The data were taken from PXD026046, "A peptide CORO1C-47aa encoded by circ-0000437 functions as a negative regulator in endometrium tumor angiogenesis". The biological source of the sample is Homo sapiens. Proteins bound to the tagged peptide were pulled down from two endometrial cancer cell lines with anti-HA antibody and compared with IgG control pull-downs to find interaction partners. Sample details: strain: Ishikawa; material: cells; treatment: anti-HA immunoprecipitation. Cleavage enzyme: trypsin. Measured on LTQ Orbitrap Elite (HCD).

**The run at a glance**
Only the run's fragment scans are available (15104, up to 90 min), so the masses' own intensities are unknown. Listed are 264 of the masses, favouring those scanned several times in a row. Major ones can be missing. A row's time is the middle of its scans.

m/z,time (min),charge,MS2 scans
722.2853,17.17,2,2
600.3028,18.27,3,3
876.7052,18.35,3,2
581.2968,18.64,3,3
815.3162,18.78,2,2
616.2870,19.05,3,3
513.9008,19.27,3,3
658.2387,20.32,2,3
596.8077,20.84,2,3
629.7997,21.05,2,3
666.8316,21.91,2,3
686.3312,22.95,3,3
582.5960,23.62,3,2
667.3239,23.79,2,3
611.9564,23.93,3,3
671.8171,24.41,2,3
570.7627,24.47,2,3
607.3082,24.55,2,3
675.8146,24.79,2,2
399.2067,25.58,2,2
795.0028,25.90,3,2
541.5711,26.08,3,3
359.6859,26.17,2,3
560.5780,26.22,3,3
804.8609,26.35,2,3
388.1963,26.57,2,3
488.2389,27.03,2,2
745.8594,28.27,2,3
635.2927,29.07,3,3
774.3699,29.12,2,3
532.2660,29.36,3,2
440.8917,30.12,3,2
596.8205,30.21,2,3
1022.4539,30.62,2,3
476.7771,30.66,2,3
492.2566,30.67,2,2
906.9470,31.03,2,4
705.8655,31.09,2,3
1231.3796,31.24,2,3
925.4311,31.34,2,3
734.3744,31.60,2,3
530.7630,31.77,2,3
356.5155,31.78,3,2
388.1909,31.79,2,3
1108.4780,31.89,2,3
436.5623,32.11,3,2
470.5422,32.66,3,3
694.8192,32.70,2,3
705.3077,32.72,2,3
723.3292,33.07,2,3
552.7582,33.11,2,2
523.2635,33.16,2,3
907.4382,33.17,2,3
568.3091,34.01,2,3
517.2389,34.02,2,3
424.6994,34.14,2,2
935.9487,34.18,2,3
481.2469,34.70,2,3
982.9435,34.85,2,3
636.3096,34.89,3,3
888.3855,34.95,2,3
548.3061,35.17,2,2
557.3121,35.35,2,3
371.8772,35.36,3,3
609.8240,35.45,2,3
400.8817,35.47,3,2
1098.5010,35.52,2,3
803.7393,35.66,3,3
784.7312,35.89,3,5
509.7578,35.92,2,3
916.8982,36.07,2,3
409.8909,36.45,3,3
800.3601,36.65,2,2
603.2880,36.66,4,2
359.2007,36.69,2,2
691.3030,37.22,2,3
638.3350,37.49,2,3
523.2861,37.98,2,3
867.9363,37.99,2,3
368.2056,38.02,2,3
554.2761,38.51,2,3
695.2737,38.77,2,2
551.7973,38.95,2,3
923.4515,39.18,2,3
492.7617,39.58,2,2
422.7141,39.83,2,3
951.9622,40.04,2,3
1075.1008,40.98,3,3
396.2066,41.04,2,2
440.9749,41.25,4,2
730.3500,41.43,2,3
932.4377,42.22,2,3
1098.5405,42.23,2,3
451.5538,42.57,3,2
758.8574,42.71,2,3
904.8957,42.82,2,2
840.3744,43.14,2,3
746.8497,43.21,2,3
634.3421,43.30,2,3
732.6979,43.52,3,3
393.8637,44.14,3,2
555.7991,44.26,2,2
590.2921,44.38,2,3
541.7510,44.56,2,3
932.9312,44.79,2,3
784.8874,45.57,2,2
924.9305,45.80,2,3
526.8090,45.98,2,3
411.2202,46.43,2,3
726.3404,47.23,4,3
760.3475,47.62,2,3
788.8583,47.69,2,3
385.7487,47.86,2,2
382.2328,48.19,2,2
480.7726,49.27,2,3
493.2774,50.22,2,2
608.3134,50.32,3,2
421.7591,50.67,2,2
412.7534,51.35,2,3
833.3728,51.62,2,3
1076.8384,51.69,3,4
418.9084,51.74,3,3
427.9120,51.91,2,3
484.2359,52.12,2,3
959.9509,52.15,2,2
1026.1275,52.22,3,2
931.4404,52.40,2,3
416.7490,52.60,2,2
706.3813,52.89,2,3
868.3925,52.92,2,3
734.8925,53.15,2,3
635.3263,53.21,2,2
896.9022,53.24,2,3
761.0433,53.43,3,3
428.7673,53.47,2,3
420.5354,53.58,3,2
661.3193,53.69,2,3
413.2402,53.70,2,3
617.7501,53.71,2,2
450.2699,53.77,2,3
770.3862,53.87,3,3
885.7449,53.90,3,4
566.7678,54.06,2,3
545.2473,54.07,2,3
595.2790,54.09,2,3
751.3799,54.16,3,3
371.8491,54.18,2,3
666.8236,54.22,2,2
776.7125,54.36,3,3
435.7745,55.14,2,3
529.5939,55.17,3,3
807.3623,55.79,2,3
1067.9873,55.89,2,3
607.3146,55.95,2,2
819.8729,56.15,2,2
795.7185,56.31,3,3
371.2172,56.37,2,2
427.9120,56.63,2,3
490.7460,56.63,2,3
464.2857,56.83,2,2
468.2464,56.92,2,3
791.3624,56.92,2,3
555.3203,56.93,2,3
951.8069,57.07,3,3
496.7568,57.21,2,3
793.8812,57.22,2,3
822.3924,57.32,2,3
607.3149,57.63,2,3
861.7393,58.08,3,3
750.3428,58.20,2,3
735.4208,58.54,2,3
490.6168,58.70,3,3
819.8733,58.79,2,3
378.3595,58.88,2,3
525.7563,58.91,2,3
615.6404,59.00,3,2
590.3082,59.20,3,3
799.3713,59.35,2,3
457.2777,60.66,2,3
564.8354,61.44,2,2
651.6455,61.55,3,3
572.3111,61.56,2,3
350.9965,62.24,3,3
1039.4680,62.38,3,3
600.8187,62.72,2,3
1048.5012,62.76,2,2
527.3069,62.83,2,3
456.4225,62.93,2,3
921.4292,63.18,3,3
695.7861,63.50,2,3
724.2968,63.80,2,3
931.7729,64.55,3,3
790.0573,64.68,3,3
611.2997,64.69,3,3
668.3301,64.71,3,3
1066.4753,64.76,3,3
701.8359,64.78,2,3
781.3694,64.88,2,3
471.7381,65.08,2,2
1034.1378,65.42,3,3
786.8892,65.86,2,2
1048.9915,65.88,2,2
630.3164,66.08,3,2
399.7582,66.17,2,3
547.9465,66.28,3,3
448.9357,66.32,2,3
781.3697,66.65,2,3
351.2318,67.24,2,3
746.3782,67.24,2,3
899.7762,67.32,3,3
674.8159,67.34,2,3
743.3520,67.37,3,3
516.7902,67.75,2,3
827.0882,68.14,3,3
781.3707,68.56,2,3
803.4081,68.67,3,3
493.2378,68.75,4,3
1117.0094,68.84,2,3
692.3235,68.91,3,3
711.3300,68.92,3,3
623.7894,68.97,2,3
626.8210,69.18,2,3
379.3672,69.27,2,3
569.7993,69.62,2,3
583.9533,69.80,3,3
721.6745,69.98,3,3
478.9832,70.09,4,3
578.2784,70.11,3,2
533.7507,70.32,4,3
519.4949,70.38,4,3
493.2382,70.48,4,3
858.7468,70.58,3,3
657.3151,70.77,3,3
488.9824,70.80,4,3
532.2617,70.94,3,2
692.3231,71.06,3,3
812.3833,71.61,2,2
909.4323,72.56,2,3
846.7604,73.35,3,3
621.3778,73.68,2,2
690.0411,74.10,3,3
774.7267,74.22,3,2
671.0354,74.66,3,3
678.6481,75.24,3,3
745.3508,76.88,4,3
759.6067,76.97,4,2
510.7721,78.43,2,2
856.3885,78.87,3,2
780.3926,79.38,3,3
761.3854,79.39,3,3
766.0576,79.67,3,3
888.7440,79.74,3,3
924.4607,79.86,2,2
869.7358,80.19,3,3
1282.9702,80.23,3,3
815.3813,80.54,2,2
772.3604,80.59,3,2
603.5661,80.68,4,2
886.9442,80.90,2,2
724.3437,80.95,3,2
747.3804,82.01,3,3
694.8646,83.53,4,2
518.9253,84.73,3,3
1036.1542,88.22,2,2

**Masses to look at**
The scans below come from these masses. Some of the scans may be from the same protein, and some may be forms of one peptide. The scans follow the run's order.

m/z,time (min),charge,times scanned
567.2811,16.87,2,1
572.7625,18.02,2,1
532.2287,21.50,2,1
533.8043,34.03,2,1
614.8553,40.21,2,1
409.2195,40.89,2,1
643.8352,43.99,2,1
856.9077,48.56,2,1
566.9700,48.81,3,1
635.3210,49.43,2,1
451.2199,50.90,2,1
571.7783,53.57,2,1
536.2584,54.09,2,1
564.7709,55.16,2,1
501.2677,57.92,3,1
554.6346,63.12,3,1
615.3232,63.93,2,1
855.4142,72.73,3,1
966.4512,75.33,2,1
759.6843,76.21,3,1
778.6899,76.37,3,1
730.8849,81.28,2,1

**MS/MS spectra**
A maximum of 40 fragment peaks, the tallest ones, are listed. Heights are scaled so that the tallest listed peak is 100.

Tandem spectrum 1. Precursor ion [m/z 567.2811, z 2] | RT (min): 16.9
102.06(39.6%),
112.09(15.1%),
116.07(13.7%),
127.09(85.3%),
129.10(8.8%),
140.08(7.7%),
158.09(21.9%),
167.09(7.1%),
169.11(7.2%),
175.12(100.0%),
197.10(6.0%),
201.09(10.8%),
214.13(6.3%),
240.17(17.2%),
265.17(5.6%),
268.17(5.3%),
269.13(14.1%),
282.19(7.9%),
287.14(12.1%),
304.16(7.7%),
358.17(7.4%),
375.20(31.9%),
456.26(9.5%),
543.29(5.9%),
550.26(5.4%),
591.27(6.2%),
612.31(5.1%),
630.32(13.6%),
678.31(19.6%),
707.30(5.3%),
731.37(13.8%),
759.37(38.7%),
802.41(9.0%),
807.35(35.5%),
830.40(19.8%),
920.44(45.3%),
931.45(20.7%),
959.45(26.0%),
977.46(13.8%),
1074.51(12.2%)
Peaks accounted for: [(175.12, "y1 +R"), (304.16, "y2 +E"), (375.20, "y3 +A"), (591.27, "y5 +SE"), (678.31, "y6 +S"), (807.35, "y7 +E"), (920.44, "y8 +L"), (214.13, "b1 +[Carbamidomethyl]-R"), (456.26, "b3 +LE"), (543.29, "b4 +S"), (630.32, "b5 +S"), (759.37, "b6 +E"), (830.40, "b7 +A"), (959.45, "b8 +E"), (158.09, "y1-NH3"), (287.14, "y2-NH3"), (358.17, "y3-NH3"), (612.31, "b5-H2O"), (731.37, "a6"), (802.41, "a7"), (931.45, "a8"), (201.09, "int(EA)"), (102.06, "Imm-E"), (112.09, "Imm-R-NH3")]
Sequences that fit:
  [Carbamidomethyl]-RLESSEAER [0.90]
Source protein: Ankycorbin (RAI14, Q9P0K7)

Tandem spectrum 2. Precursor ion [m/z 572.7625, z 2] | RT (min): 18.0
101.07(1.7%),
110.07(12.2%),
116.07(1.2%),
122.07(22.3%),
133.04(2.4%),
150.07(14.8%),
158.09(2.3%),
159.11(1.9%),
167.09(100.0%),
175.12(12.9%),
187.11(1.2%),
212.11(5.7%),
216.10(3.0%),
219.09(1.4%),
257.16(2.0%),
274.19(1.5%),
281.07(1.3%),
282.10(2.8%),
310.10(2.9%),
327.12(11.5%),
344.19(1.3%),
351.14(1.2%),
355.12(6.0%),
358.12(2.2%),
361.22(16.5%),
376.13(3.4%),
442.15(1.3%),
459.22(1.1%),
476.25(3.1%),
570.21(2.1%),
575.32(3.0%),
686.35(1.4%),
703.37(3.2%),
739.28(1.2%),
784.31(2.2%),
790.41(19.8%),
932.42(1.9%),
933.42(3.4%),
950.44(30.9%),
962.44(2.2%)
Peaks accounted for: [(175.12, "y1 +R"), (274.19, "y2 +V"), (361.22, "y3 +S"), (476.25, "y4 +D"), (575.32, "y5 +V"), (703.37, "y6 +Q"), (790.41, "y7 +S"), (950.44, "y8 +C[Carbamidomethyl]"), (355.12, "b2 +[Carbamidomethyl]-HC[Carbamidomethyl]"), (442.15, "b3 +S"), (570.21, "b4 +Q"), (784.31, "b6 +VD"), (158.09, "y1-NH3"), (257.16, "y2-NH3"), (344.19, "y3-NH3"), (459.22, "y4-NH3"), (686.35, "y6-NH3"), (932.42, "y8-H2O"), (933.42, "y8-NH3"), (167.09, "a1"), (327.12, "a2"), (159.11, "int(SV-CO)"), (187.11, "int(SV)"), (216.10, "int(SQ)"), (358.12, "int(C[Carbamidomethyl]SQ-H2O)"), (376.13, "int(C[Carbamidomethyl]SQ)"), (101.07, "Imm-Q"), (110.07, "Imm-H"), (133.04, "Imm-C(cam)")]
Sequences that fit:
  [Carbamidomethyl]-HC[Carbamidomethyl]SQVDSVR [0.70]
  H[Carbamidomethyl]C[Carbamidomethyl]SQVDSVR [0.15]
The doubt is over which residue is modified.
Source protein: Src substrate cortactin (CTTN, Q14247)

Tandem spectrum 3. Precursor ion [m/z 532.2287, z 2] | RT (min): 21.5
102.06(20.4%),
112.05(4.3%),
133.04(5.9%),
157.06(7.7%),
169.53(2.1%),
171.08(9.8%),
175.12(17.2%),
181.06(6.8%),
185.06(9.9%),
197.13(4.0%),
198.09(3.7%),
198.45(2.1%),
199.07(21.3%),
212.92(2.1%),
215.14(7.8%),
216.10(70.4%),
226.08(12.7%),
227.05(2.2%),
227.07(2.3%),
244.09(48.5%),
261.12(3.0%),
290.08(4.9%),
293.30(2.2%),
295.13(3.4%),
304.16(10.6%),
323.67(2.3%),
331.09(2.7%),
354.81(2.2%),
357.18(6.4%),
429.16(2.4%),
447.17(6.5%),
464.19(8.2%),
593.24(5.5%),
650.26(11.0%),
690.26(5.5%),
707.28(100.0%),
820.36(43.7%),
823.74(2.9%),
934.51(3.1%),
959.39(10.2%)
Peaks accounted for: [(175.12, "y1 +R"), (304.16, "y2 +E"), (464.19, "y3 +C[Carbamidomethyl]"), (593.24, "y4 +E"), (650.26, "y5 +G"), (707.28, "y6 +G"), (820.36, "y7 +I"), (244.09, "b2 +NE"), (357.18, "b3 +I"), (447.17, "y3-NH3"), (690.26, "y6-NH3"), (226.08, "b2-H2O"), (227.07, "b2-NH3"), (216.10, "a2"), (290.08, "int(EC[Carbamidomethyl])"), (102.06, "Imm-E"), (133.04, "Imm-C(cam)")]
Sequences that fit:
  NEIGGEC[Carbamidomethyl]ER [0.99]
Source protein: Signal-induced proliferation-associated 1-like protein 3 (SIPA1L3, O60292)

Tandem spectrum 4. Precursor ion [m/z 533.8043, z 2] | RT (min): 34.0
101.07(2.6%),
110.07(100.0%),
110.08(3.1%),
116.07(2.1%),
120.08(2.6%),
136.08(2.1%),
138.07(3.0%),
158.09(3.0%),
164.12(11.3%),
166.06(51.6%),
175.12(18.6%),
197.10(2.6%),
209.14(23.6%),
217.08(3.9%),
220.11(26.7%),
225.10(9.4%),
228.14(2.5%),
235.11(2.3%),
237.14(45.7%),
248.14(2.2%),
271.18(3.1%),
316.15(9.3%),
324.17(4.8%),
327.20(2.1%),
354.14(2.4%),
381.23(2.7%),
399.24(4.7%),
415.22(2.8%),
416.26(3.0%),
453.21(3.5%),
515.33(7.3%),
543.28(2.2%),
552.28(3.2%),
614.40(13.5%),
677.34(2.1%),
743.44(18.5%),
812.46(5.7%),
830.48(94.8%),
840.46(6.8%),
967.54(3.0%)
Peaks accounted for: [(175.12, "y1 +R"), (416.26, "y3 +QI"), (515.33, "y4 +V"), (614.40, "y5 +V"), (743.44, "y6 +E"), (830.48, "y7 +S"), (967.54, "y8 +H"), (237.14, "b2 +VH"), (324.17, "b3 +S"), (453.21, "b4 +E"), (552.28, "b5 +V"), (158.09, "y1-NH3"), (271.18, "y2-NH3"), (399.24, "y3-NH3"), (812.46, "y7-H2O"), (209.14, "a2"), (197.10, "int(HS-CO)"), (217.08, "int(SE)"), (225.10, "int(HS)"), (228.14, "int(VQ)"), (316.15, "int(SEV)"), (327.20, "int(VVQ)"), (354.14, "int(HSE)"), (415.22, "int(SEVV)"), (101.07, "Imm-Q"), (110.07, "Imm-H")]
Sequences that fit:
  VHSEVVQIR [0.99]
Source protein: Ankycorbin (RAI14, Q9P0K7)

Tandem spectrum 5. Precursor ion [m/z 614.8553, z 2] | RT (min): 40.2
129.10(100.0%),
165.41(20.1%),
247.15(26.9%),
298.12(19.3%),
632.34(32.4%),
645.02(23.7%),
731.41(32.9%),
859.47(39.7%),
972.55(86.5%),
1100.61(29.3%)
Peaks accounted for: [(632.34, "y5"), (731.41, "y6 +V"), (859.47, "y7 +Q"), (972.55, "y8 +L"), (1100.61, "y9 +Q")]
Sequences that fit:
  KQLQVELQSR [0.99]
Source protein: Ankycorbin (RAI14, Q9P0K7)

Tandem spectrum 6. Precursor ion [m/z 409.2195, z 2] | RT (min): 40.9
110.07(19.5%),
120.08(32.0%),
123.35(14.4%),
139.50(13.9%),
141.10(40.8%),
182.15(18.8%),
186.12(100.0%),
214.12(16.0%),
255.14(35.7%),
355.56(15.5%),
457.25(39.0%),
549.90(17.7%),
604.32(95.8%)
Peaks accounted for: [(457.25, "y4"), (604.32, "y5 +F"), (214.12, "b2 +NV"), (255.14, "y2-NH3"), (186.12, "a2"), (120.08, "Imm-F")]
Sequences that fit:
  NVFGQPR [0.90]
Source protein: Signal-induced proliferation-associated 1-like protein 3 (SIPA1L3, O60292)

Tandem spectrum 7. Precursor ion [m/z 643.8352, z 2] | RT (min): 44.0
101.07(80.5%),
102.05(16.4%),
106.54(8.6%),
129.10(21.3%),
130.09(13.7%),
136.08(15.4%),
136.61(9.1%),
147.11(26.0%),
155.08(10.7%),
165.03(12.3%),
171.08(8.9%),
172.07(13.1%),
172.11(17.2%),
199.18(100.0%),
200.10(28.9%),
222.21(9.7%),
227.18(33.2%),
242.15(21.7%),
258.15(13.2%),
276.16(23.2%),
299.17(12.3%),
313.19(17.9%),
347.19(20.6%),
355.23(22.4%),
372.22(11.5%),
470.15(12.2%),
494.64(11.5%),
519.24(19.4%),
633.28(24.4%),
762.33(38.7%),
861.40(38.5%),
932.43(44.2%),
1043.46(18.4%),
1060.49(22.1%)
Peaks accounted for: [(147.11, "y1 +K"), (276.16, "y2 +E"), (347.19, "y3 +A"), (519.24, "y5 +GD"), (633.28, "y6 +N"), (762.33, "y7 +E"), (861.40, "y8 +V"), (932.43, "y9 +A"), (1060.49, "y10 +Q"), (227.18, "b2 +LL"), (355.23, "b3 +Q"), (129.10, "y1-H2O"), (130.09, "y1-NH3"), (258.15, "y2-H2O"), (1043.46, "y10-NH3"), (199.18, "a2"), (172.07, "int(NG)"), (172.11, "int(QA-CO)"), (200.10, "int(QA)"), (242.15, "int(LQ)"), (299.17, "int(QAV)"), (313.19, "int(LQA)"), (101.07, "Imm-Q"), (102.05, "Imm-E")]
Sequences that fit:
  LLQAVENGDAEK [0.99]
Source protein: Ankycorbin (RAI14, Q9P0K7)

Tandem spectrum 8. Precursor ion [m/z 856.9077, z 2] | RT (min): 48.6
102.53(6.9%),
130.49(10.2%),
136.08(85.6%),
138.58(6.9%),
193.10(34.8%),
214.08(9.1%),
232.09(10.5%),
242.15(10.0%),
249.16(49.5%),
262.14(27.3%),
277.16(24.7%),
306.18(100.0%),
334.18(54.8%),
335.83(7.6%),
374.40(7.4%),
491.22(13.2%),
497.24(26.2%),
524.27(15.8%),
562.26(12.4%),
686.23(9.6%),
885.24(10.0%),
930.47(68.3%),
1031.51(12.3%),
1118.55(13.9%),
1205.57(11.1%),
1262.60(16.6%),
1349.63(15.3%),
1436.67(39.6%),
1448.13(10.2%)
Peaks accounted for: [(491.22, "y5"), (562.26, "y6 +A"), (930.47, "y10"), (1031.51, "y11 +T"), (1118.55, "y12 +S"), (1205.57, "y13 +S"), (1262.60, "y14 +G"), (1349.63, "y15 +S"), (1436.67, "y16 +S"), (277.16, "b2 +LY"), (249.16, "a2"), (214.08, "int(SSG-H2O)"), (232.09, "int(SSG)"), (136.08, "Imm-Y")]
Sequences that fit:
  LYSSGSSTPTGLAGGSRD [0.99]
Source protein: Signal-induced proliferation-associated 1-like protein 3 (SIPA1L3, O60292)

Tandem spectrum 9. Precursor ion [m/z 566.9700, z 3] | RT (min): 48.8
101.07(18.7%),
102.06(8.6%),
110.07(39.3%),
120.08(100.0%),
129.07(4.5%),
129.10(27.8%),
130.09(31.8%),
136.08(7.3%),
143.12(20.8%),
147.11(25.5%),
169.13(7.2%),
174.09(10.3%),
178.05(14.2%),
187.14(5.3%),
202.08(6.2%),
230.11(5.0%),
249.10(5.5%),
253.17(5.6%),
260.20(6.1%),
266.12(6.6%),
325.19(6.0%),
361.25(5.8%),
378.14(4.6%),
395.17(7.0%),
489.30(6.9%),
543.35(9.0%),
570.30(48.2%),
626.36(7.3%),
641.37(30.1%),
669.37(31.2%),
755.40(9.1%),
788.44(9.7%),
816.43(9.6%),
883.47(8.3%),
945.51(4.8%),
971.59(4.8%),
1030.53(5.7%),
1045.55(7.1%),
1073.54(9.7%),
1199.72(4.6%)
Peaks accounted for: [(147.11, "y1 +K"), (260.20, "y2 +L"), (361.25, "y3 +T"), (489.30, "y4 +Q"), (626.36, "y5 +H"), (755.40, "y6 +E"), (883.47, "y7 +Q"), (1030.53, "y8 +F"), (570.30, "b4"), (669.37, "b5 +V"), (816.43, "b6 +F"), (1073.54, "b8 +QE"), (129.10, "y1-H2O"), (130.09, "y1-NH3"), (253.17, "b2-NH3"), (641.37, "a5"), (788.44, "a6"), (1045.55, "a8"), (230.11, "int(QT)"), (266.12, "int(HQ)"), (395.17, "int(QEH)"), (101.07, "Imm-Q"), (102.06, "Imm-E"), (110.07, "Imm-H"), (120.08, "Imm-F")]
Sequences that fit:
  LRE[Carbamidomethyl]NVFQEHQTLK [0.40]
  [Carbamidomethyl]-LRENVFQEHQTLK [0.30]
The doubt is over which residue is modified.
Source protein: Src substrate cortactin (CTTN, Q14247), if the peptide is right

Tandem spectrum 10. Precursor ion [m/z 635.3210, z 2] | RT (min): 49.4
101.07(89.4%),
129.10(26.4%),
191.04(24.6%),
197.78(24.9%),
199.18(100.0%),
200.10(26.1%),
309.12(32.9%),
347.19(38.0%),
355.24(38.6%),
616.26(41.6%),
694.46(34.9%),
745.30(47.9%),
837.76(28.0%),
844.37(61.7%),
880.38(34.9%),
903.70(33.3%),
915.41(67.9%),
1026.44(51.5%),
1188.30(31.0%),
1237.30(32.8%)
Peaks accounted for: [(347.19, "y3 +AEK"), (616.26, "y6 +N[Ammonia-loss]GD"), (745.30, "y7 +E"), (844.37, "y8 +V"), (915.41, "y9 +A"), (355.24, "b3 +LLQ"), (129.10, "y1-H2O"), (1026.44, "y10-NH3"), (199.18, "a2"), (200.10, "int(QA)"), (101.07, "Imm-Q")]
Sequences that fit:
  LLQAVEN[Ammonia-loss]GDAEK [0.40]
Source protein: Ankycorbin (RAI14, Q9P0K7), if the peptide is right

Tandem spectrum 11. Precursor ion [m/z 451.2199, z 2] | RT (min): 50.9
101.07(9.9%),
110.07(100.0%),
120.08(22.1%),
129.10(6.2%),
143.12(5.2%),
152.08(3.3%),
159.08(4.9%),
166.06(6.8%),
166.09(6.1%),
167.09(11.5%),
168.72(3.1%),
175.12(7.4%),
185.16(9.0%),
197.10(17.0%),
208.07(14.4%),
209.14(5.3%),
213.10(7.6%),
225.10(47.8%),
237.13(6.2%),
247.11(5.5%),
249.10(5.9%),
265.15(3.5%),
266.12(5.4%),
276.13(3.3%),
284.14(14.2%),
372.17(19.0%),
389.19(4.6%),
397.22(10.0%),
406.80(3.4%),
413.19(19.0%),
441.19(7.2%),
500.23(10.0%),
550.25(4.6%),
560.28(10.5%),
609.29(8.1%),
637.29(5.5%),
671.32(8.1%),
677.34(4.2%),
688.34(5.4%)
Peaks accounted for: [(166.09, "y1 +F"), (265.15, "y2 +V"), (677.34, "y5 +FQH"), (225.10, "b2 +SH"), (372.17, "b3 +F"), (500.23, "b4 +Q"), (637.29, "b5 +H"), (197.10, "a2"), (609.29, "a5"), (209.14, "int(HV-CO)"), (237.13, "int(HV)"), (266.12, "int(QH)"), (276.13, "int(FQ)"), (413.19, "int(HFQ)"), (550.25, "int(HFQH)"), (101.07, "Imm-Q"), (110.07, "Imm-H"), (120.08, "Imm-F")]
Sequences that fit:
  SHFQHVF [0.95]
Source protein: Signal-induced proliferation-associated 1-like protein 3 (SIPA1L3, O60292) (or a close relative)

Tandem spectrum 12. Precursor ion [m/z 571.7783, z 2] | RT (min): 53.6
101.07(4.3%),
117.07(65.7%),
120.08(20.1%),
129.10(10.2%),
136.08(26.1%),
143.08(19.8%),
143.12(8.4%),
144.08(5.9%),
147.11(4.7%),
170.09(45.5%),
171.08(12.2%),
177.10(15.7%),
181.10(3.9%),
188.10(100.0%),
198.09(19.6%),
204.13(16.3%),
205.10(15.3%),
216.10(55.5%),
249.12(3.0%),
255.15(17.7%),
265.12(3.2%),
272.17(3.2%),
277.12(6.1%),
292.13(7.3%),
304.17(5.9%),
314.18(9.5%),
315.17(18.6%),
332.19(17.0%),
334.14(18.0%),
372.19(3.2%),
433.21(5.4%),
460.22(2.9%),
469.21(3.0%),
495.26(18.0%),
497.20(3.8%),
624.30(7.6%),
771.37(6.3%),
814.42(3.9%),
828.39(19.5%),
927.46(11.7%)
Peaks accounted for: [(147.11, "y1 +K"), (204.13, "y2 +G"), (332.19, "y3 +Q"), (495.26, "y4 +Y"), (624.30, "y5 +E"), (771.37, "y6 +F"), (828.39, "y7 +G"), (927.46, "y8 +V"), (216.10, "b2 +[Carbamidomethyl]-SA"), (315.17, "b3 +V"), (372.19, "b4 +G"), (129.10, "y1-H2O"), (314.18, "y3-H2O"), (198.09, "b2-H2O"), (117.07, "a1"), (188.10, "a2"), (177.10, "int(GF-CO)"), (205.10, "int(GF)"), (249.12, "int(FE-CO)"), (277.12, "int(FE)"), (292.13, "int(YQ)"), (304.17, "int(VGF)"), (334.14, "int(GFE)"), (433.21, "int(VGFE)"), (497.20, "int(GFEY)"), (101.07, "Imm-Q"), (120.08, "Imm-F"), (136.08, "Imm-Y")]
Sequences that fit:
  [Carbamidomethyl]-SAVGFEYQGK [0.75]
Source protein: Src substrate cortactin (CTTN, Q14247), if the peptide is right

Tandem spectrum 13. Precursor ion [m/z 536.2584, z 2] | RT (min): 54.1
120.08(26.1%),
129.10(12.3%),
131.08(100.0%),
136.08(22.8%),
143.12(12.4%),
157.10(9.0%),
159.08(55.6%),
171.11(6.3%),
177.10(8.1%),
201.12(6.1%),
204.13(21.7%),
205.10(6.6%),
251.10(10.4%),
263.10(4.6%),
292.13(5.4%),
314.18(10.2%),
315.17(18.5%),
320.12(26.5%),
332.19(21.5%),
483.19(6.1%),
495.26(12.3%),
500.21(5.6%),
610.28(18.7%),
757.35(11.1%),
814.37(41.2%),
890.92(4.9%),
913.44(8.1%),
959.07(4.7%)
Peaks accounted for: [(204.13, "y2 +GK"), (332.19, "y3 +Q"), (495.26, "y4 +Y"), (610.28, "y5 +D"), (757.35, "y6 +F"), (814.37, "y7 +G"), (913.44, "y8 +V"), (159.08, "b2 +SA"), (315.17, "b4 +VG"), (129.10, "y1-H2O"), (314.18, "y3-H2O"), (131.08, "a2"), (143.12, "int(AV-CO)"), (157.10, "int(VG)"), (171.11, "int(AV)"), (177.10, "int(GF-CO)"), (205.10, "int(GF)"), (263.10, "int(FD)"), (292.13, "int(YQ)"), (320.12, "int(GFD)"), (483.19, "int(GFDY)"), (120.08, "Imm-F"), (136.08, "Imm-Y")]
Sequences that fit:
  SAVGFDYQGK [0.99]
Source protein: Src substrate cortactin (CTTN, Q14247)

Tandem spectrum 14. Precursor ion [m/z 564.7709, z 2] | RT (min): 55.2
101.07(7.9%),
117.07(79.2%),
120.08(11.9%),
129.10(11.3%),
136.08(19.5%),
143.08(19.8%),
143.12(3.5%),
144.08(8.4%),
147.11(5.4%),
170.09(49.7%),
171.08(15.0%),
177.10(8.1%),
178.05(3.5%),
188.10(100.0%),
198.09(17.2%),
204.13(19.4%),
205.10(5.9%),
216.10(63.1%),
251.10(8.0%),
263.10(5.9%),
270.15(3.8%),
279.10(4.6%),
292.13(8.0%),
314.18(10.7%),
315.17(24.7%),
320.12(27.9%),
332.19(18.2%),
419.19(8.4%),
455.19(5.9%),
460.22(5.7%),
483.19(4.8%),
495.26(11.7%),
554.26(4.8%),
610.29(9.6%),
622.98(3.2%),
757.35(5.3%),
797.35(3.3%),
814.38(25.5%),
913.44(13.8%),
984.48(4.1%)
Relative to scan 13, the neutral mass is about 57.02 Da heavier. Shared peaks include scan 13's y2, y3, y4, y5, y6, y7 and y8. Moved by the same mass: scan 13's b2 to 216.10.
Peaks accounted for: [(147.11, "y1 +K"), (204.13, "y2 +G"), (332.19, "y3 +Q"), (495.26, "y4 +Y"), (610.29, "y5 +D"), (757.35, "y6 +F"), (814.38, "y7 +G"), (913.44, "y8 +V"), (984.48, "y9 +A"), (216.10, "b2 +[Carbamidomethyl]-SA"), (315.17, "b3 +V"), (797.35, "b7"), (129.10, "y1-H2O"), (314.18, "y3-H2O"), (198.09, "b2-H2O"), (117.07, "a1"), (188.10, "a2"), (177.10, "int(GF-CO)"), (205.10, "int(GF)"), (251.10, "int(DY-CO)"), (263.10, "int(FD)"), (279.10, "int(DY)"), (292.13, "int(YQ)"), (320.12, "int(GFD)"), (419.19, "int(VGFD)"), (483.19, "int(GFDY)"), (101.07, "Imm-Q"), (120.08, "Imm-F"), (136.08, "Imm-Y")]
Sequences that fit:
  [Carbamidomethyl]-SAVGFDYQGK [0.85]
Source protein: Src substrate cortactin (CTTN, Q14247)

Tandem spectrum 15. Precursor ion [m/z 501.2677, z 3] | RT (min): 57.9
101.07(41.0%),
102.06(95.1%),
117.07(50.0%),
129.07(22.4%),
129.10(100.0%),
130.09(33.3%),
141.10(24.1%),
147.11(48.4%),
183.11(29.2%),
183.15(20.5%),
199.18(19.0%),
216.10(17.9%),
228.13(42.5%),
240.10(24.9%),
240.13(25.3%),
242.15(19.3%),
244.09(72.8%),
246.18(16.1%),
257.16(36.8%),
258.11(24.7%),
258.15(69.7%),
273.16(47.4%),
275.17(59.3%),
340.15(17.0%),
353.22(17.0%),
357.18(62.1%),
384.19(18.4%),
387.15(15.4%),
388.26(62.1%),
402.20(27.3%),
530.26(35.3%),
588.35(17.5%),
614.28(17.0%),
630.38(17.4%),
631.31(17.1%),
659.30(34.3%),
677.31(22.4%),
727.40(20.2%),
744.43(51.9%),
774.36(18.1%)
Peaks accounted for: [(147.11, "y1 +K"), (275.17, "y2 +Q"), (388.26, "y3 +L"), (630.38, "y5 +EL"), (744.43, "y6 +N"), (273.16, "b2 +[Carbamidomethyl]-SK"), (402.20, "b3 +E"), (530.26, "b4 +Q"), (659.30, "b5 +E"), (129.10, "y1-H2O"), (130.09, "y1-NH3"), (257.16, "y2-H2O"), (258.15, "y2-NH3"), (727.40, "y6-NH3"), (384.19, "b3-H2O"), (117.07, "a1"), (631.31, "a5"), (216.10, "int(NE-CO)"), (240.10, "int(EQ-H2O)"), (242.15, "int(LQ)"), (244.09, "int(NE)"), (258.11, "int(EQ)"), (357.18, "int(QEV)"), (387.15, "int(EQE)"), (101.07, "Imm-Q"), (102.06, "Imm-E")]
Sequences that fit:
  [Carbamidomethyl]-SKEQEVNELLQK [0.70]
Source protein: Ankycorbin (RAI14, Q9P0K7), if the peptide is right

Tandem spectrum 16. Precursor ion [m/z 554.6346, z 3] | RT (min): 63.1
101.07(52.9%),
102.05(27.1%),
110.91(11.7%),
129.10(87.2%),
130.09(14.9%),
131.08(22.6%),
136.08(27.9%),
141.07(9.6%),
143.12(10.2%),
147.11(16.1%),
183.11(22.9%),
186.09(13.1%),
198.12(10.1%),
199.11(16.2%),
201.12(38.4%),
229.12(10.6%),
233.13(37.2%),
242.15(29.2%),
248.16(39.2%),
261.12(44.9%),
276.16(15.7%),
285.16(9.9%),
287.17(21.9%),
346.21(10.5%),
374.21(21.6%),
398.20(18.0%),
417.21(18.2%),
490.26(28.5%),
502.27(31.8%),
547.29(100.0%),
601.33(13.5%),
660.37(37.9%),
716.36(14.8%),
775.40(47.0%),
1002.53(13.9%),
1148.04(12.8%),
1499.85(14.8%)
Peaks accounted for: [(147.11, "y1 +K"), (248.16, "y2 +T"), (490.26, "y5 +GGQ"), (775.40, "y8 +DIG"), (287.17, "b2 +[Carbamidomethyl]-TK"), (547.29, "b4 +PY"), (660.37, "b5 +I"), (1002.53, "b8 +QVD"), (129.10, "y1-H2O"), (130.09, "y1-NH3"), (131.08, "a1"), (285.16, "int(IGGG)"), (374.21, "int(PYI)"), (502.27, "int(PYIQ)"), (601.33, "int(PYIQV)"), (716.36, "int(PYIQVD)"), (101.07, "Imm-Q"), (136.08, "Imm-Y")]
Sequences that fit:
  [Carbamidomethyl]-TKPYIQVDIGGGQTK [0.75]
Source protein: Endoplasmic reticulum chaperone BiP (HSPA5, P11021), if the peptide is right

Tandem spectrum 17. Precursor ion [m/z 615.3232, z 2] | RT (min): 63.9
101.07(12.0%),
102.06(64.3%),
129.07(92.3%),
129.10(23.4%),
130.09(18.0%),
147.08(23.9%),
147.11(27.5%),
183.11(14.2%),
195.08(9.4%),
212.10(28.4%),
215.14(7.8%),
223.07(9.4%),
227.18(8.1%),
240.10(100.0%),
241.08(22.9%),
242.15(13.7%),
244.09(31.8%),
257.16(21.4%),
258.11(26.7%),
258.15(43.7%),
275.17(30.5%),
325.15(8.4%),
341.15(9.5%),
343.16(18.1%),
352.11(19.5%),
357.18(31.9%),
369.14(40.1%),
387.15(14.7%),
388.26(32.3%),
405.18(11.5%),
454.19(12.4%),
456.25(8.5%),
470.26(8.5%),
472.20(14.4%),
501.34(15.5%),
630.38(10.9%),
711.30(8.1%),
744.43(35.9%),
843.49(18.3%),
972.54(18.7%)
Peaks accounted for: [(147.11, "y1 +K"), (275.17, "y2 +Q"), (388.26, "y3 +L"), (501.34, "y4 +L"), (630.38, "y5 +E"), (744.43, "y6 +N"), (843.49, "y7 +V"), (972.54, "y8 +E"), (258.11, "b2 +EQ"), (387.15, "b3 +E"), (129.10, "y1-H2O"), (130.09, "y1-NH3"), (257.16, "y2-H2O"), (258.15, "y2-NH3"), (240.10, "b2-H2O"), (241.08, "b2-NH3"), (369.14, "b3-H2O"), (711.30, "b6-H2O"), (102.06, "a1"), (227.18, "int(LL)"), (242.15, "int(LQ)"), (244.09, "int(NE)"), (325.15, "int(EVN-H2O)"), (343.16, "int(EVN)"), (357.18, "int(QEV)"), (456.25, "int(VNEL)"), (470.26, "int(NELL)"), (472.20, "int(EVNE)"), (101.07, "Imm-Q")]
Sequences that fit:
  EQEVNELLQK [0.99]
Source protein: Ankycorbin (RAI14, Q9P0K7)

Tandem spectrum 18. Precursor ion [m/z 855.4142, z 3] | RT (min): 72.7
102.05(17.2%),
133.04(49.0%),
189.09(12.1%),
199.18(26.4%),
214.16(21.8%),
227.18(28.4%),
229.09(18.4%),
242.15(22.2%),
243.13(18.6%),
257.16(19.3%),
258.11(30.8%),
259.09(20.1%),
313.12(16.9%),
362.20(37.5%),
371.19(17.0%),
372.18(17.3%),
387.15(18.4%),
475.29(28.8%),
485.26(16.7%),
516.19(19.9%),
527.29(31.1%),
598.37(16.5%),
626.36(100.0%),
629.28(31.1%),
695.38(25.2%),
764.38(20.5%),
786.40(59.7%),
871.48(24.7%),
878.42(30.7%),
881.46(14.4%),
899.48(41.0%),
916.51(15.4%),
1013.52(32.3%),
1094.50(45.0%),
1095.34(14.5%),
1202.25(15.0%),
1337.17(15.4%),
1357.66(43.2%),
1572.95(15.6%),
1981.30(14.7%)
Peaks accounted for: [(362.20, "y3 +SQK"), (475.29, "y4 +L"), (764.38, "y7 +SSD"), (878.42, "y8 +N"), (1094.50, "y10 +SE"), (527.29, "b4"), (626.36, "b5 +V"), (786.40, "b6 +C[Carbamidomethyl]"), (899.48, "b7 +L"), (1013.52, "b8 +N"), (1357.66, "b11 +NTE"), (257.16, "y2-H2O"), (881.46, "b7-H2O"), (598.37, "a5"), (871.48, "a7"), (229.09, "int(NN)"), (243.13, "int(EL)"), (102.05, "Imm-E"), (133.04, "Imm-C(cam)")]
Sequences that fit:
  [Carbamidomethyl]-RAELVC[Carbamidomethyl]LNNTEISENSSDLSQK [0.60]
  RAE[Carbamidomethyl]LVC[Carbamidomethyl]LNNTEISENSSDLSQK [0.10]
The doubt is over which residue is modified.
Source protein: Ankycorbin (RAI14, Q9P0K7), if the peptide is right

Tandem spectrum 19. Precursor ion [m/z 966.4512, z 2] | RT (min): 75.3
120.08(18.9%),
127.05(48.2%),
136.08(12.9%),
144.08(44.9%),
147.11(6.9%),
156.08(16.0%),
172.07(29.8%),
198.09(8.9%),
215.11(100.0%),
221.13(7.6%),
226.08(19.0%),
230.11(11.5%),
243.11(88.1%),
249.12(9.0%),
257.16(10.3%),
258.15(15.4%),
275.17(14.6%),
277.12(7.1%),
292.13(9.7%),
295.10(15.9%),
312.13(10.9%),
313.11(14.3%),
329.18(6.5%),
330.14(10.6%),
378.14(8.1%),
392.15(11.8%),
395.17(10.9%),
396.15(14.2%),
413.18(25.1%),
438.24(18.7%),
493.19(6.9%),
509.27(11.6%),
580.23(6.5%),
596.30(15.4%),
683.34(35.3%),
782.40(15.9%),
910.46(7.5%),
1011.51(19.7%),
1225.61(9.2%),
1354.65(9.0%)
Peaks accounted for: [(147.11, "y1 +K"), (275.17, "y2 +Q"), (438.24, "y3 +Y"), (509.27, "y4 +A"), (596.30, "y5 +S"), (683.34, "y6 +S"), (782.40, "y7 +V"), (910.46, "y8 +Q"), (1011.51, "y9 +T"), (1225.61, "y11 +DV"), (1354.65, "y12 +E"), (172.07, "b1 +[Carbamidomethyl]-N"), (243.11, "b2 +A"), (330.14, "b3 +S"), (257.16, "y2-H2O"), (258.15, "y2-NH3"), (226.08, "b2-NH3"), (312.13, "b3-H2O"), (313.11, "b3-NH3"), (413.18, "b4-H2O"), (144.08, "a1"), (215.11, "a2"), (221.13, "int(TF-CO)"), (230.11, "int(TQ)"), (249.12, "int(TF)"), (277.12, "int(FE)"), (292.13, "int(YQ)"), (329.18, "int(VTQ)"), (392.15, "int(FED)"), (493.19, "int(TFED)"), (120.08, "Imm-F"), (136.08, "Imm-Y")]
Sequences that fit:
  [Carbamidomethyl]-NASTFEDVTQVSSAYQK [0.85]
Source protein: Src substrate cortactin (CTTN, Q14247)

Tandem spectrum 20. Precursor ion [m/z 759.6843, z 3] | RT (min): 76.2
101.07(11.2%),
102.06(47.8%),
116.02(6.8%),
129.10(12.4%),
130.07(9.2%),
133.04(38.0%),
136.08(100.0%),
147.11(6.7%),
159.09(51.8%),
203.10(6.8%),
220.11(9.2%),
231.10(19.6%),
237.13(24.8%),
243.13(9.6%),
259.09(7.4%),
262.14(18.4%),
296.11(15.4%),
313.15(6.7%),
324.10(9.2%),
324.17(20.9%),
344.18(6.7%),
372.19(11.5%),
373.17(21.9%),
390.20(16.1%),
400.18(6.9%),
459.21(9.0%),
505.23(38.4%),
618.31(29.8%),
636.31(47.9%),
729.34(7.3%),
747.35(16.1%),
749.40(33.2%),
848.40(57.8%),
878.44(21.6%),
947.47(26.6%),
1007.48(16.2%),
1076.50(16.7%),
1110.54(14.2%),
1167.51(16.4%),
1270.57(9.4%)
Peaks accounted for: [(147.11, "y1 +K"), (262.14, "y2 +D"), (390.20, "y3 +Q"), (505.23, "y4 +D"), (618.31, "y5 +I"), (747.35, "y6 +E"), (848.40, "y7 +T"), (947.47, "y8 +V"), (1110.54, "y9 +Y"), (1270.57, "y10 +C[Carbamidomethyl]"), (237.13, "b2 +VH"), (324.17, "b3 +S"), (636.31, "b7"), (749.40, "b8 +L"), (878.44, "b9 +E"), (1007.48, "b10 +E"), (1167.51, "b11 +C[Carbamidomethyl]"), (129.10, "y1-H2O"), (372.19, "y3-H2O"), (373.17, "y3-NH3"), (729.34, "y6-H2O"), (203.10, "int(TE-CO)"), (231.10, "int(TE)"), (243.13, "int(LE)"), (259.09, "int(EE)"), (296.11, "int(C[Carbamidomethyl]Y-CO)"), (313.15, "int(PSGA)"), (324.10, "int(C[Carbamidomethyl]Y)"), (344.18, "int(TEI)"), (459.21, "int(TEID)"), (101.07, "Imm-Q"), (102.06, "Imm-E"), (133.04, "Imm-C(cam)"), (136.08, "Imm-Y")]
Sequences that fit:
  VHSPSGALEEC[Carbamidomethyl]YVTEIDQDK [0.99]
Source protein: Filamin-A (FLNA, P21333)

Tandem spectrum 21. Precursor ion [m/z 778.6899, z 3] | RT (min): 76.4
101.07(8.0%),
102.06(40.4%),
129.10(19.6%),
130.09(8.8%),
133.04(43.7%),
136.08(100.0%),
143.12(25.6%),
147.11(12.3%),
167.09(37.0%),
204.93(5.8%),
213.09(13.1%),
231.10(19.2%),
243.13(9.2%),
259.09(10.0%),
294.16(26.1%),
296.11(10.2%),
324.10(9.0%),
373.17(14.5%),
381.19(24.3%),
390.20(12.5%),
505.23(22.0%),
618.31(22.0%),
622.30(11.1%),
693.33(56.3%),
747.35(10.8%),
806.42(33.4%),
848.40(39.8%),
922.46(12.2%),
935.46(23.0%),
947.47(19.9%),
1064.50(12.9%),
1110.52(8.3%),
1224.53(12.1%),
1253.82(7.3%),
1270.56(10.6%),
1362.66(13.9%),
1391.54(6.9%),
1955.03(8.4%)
Peaks accounted for: [(147.11, "y1 +K"), (390.20, "y3 +QD"), (505.23, "y4 +D"), (618.31, "y5 +I"), (747.35, "y6 +E"), (848.40, "y7 +T"), (947.47, "y8 +V"), (1110.52, "y9 +Y"), (1270.56, "y10 +C[Carbamidomethyl]"), (294.16, "b2 +[Carbamidomethyl]-VH"), (381.19, "b3 +S"), (622.30, "b6 +PSG"), (693.33, "b7 +A"), (806.42, "b8 +L"), (935.46, "b9 +E"), (1064.50, "b10 +E"), (1224.53, "b11 +C[Carbamidomethyl]"), (130.09, "y1-NH3"), (373.17, "y3-NH3"), (129.10, "a1"), (213.09, "int(TE-H2O)"), (231.10, "int(TE)"), (243.13, "int(LE)"), (259.09, "int(EE)"), (296.11, "int(C[Carbamidomethyl]Y-CO)"), (324.10, "int(C[Carbamidomethyl]Y)"), (101.07, "Imm-Q"), (102.06, "Imm-E"), (133.04, "Imm-C(cam)"), (136.08, "Imm-Y")]
Sequences that fit:
  [Carbamidomethyl]-VHSPSGALEEC[Carbamidomethyl]YVTEIDQDK [0.50]
  VH[Carbamidomethyl]SPSGALEEC[Carbamidomethyl]YVTEIDQDK [0.25]
The doubt is over which residue is modified.
Source protein: Filamin-A (FLNA, P21333), if the peptide is right

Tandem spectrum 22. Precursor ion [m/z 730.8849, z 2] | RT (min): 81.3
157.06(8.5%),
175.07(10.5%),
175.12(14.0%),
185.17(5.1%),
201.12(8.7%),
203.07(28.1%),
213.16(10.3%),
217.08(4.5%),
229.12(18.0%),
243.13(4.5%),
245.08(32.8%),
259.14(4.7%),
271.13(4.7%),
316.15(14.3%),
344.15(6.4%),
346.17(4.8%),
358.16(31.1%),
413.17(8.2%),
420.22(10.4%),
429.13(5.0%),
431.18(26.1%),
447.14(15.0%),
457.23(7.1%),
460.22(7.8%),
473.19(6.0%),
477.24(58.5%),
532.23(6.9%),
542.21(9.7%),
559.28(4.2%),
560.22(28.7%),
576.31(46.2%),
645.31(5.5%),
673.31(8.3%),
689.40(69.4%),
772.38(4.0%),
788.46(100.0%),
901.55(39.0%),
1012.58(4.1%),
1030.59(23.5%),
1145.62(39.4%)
Peaks accounted for: [(175.12, "y1 +R"), (420.22, "y4 +GST"), (477.24, "y5 +G"), (576.31, "y6 +V"), (689.40, "y7 +L"), (788.46, "y8 +V"), (901.55, "y9 +I"), (1030.59, "y10 +E"), (1145.62, "y11 +D"), (203.07, "b2 +SD"), (316.15, "b3 +I"), (431.18, "b4 +D"), (560.22, "b5 +E"), (673.31, "b6 +I"), (772.38, "b7 +V"), (259.14, "y2-NH3"), (346.17, "y3-NH3"), (460.22, "y5-NH3"), (559.28, "y6-NH3"), (1012.58, "y10-H2O"), (413.17, "b4-H2O"), (542.21, "b5-H2O"), (175.07, "a2"), (532.23, "a5"), (645.31, "a6"), (185.17, "int(IV-CO)"), (201.12, "int(DI-CO)"), (213.16, "int(IV)"), (217.08, "int(DE-CO)"), (229.12, "int(DI)"), (243.13, "int(EI)"), (245.08, "int(DE)"), (344.15, "int(DID)"), (358.16, "int(IDE)"), (457.23, "int(DEIV)"), (473.19, "int(DIDE)")]
Sequences that fit:
  SDIDEIVLVGGSTR [0.99]
Source protein: Endoplasmic reticulum chaperone BiP (HSPA5, P11021)

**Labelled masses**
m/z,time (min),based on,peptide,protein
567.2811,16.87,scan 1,[Carbamidomethyl]-RLESSEAER,RAI14
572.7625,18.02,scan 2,[Carbamidomethyl]-HC[Carbamidomethyl]SQVDSVR (site uncertain),CTTN
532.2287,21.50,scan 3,NEIGGEC[Carbamidomethyl]ER,SIPA1L3
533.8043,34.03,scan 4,VHSEVVQIR,RAI14
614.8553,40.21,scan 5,KQLQVELQSR,RAI14
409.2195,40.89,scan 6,NVFGQPR,SIPA1L3
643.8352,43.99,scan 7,LLQAVENGDAEK,RAI14
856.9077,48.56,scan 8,LYSSGSSTPTGLAGGSRD,SIPA1L3
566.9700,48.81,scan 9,LRE[Carbamidomethyl]NVFQEHQTLK (only a guess),"CTTN, if the peptide is right"
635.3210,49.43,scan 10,LLQAVEN[Ammonia-loss]GDAEK (only a guess),"RAI14, if the peptide is right"
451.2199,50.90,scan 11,SHFQHVF,SIPA1L3 (or a close relative)
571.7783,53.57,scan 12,[Carbamidomethyl]-SAVGFEYQGK (uncertain),"CTTN, if the peptide is right"
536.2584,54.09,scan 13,SAVGFDYQGK,CTTN
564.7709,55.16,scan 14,[Carbamidomethyl]-SAVGFDYQGK,CTTN
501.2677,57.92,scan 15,[Carbamidomethyl]-SKEQEVNELLQK (uncertain),"RAI14, if the peptide is right"
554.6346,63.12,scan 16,[Carbamidomethyl]-TKPYIQVDIGGGQTK (uncertain),"HSPA5, if the peptide is right"
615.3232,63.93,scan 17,EQEVNELLQK,RAI14
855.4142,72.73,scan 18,[Carbamidomethyl]-RAELVC[Carbamidomethyl]LNNTEISENSSDLSQK (uncertain),"RAI14, if the peptide is right"
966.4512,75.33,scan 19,[Carbamidomethyl]-NASTFEDVTQVSSAYQK,CTTN
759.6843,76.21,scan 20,VHSPSGALEEC[Carbamidomethyl]YVTEIDQDK,FLNA
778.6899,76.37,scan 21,[Carbamidomethyl]-VHSPSGALEEC[Carbamidomethyl]YVTEIDQDK (only a guess),"FLNA, if the peptide is right"
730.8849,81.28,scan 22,SDIDEIVLVGGSTR,HSPA5

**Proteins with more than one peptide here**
- Scans 1, 4, 5, 7 and 17: 5 peptides of Ankycorbin (RAI14, Q9P0K7). These scans cover residues 23-34, 444-462, 817-825 and 846-855 of its 980 residues. Scans 10, 15 and 18 may belong here too.
- Scans 2, 13, 14 and 19: 3 peptides of Src substrate cortactin (CTTN, Q14247). These scans cover residues 111-119, 172-181 and 320-336 of its 550 residues. Scans 9 and 12 may belong here too.
- Scans 3, 6, 8 and 11: 4 peptides of Signal-induced proliferation-associated 1-like protein 3 (SIPA1L3, O60292). These scans cover residues 432-440, 742-748, 1380-1397 and 1485-1491 of its 1781 residues. 1 of the peptides could also come from a close relative.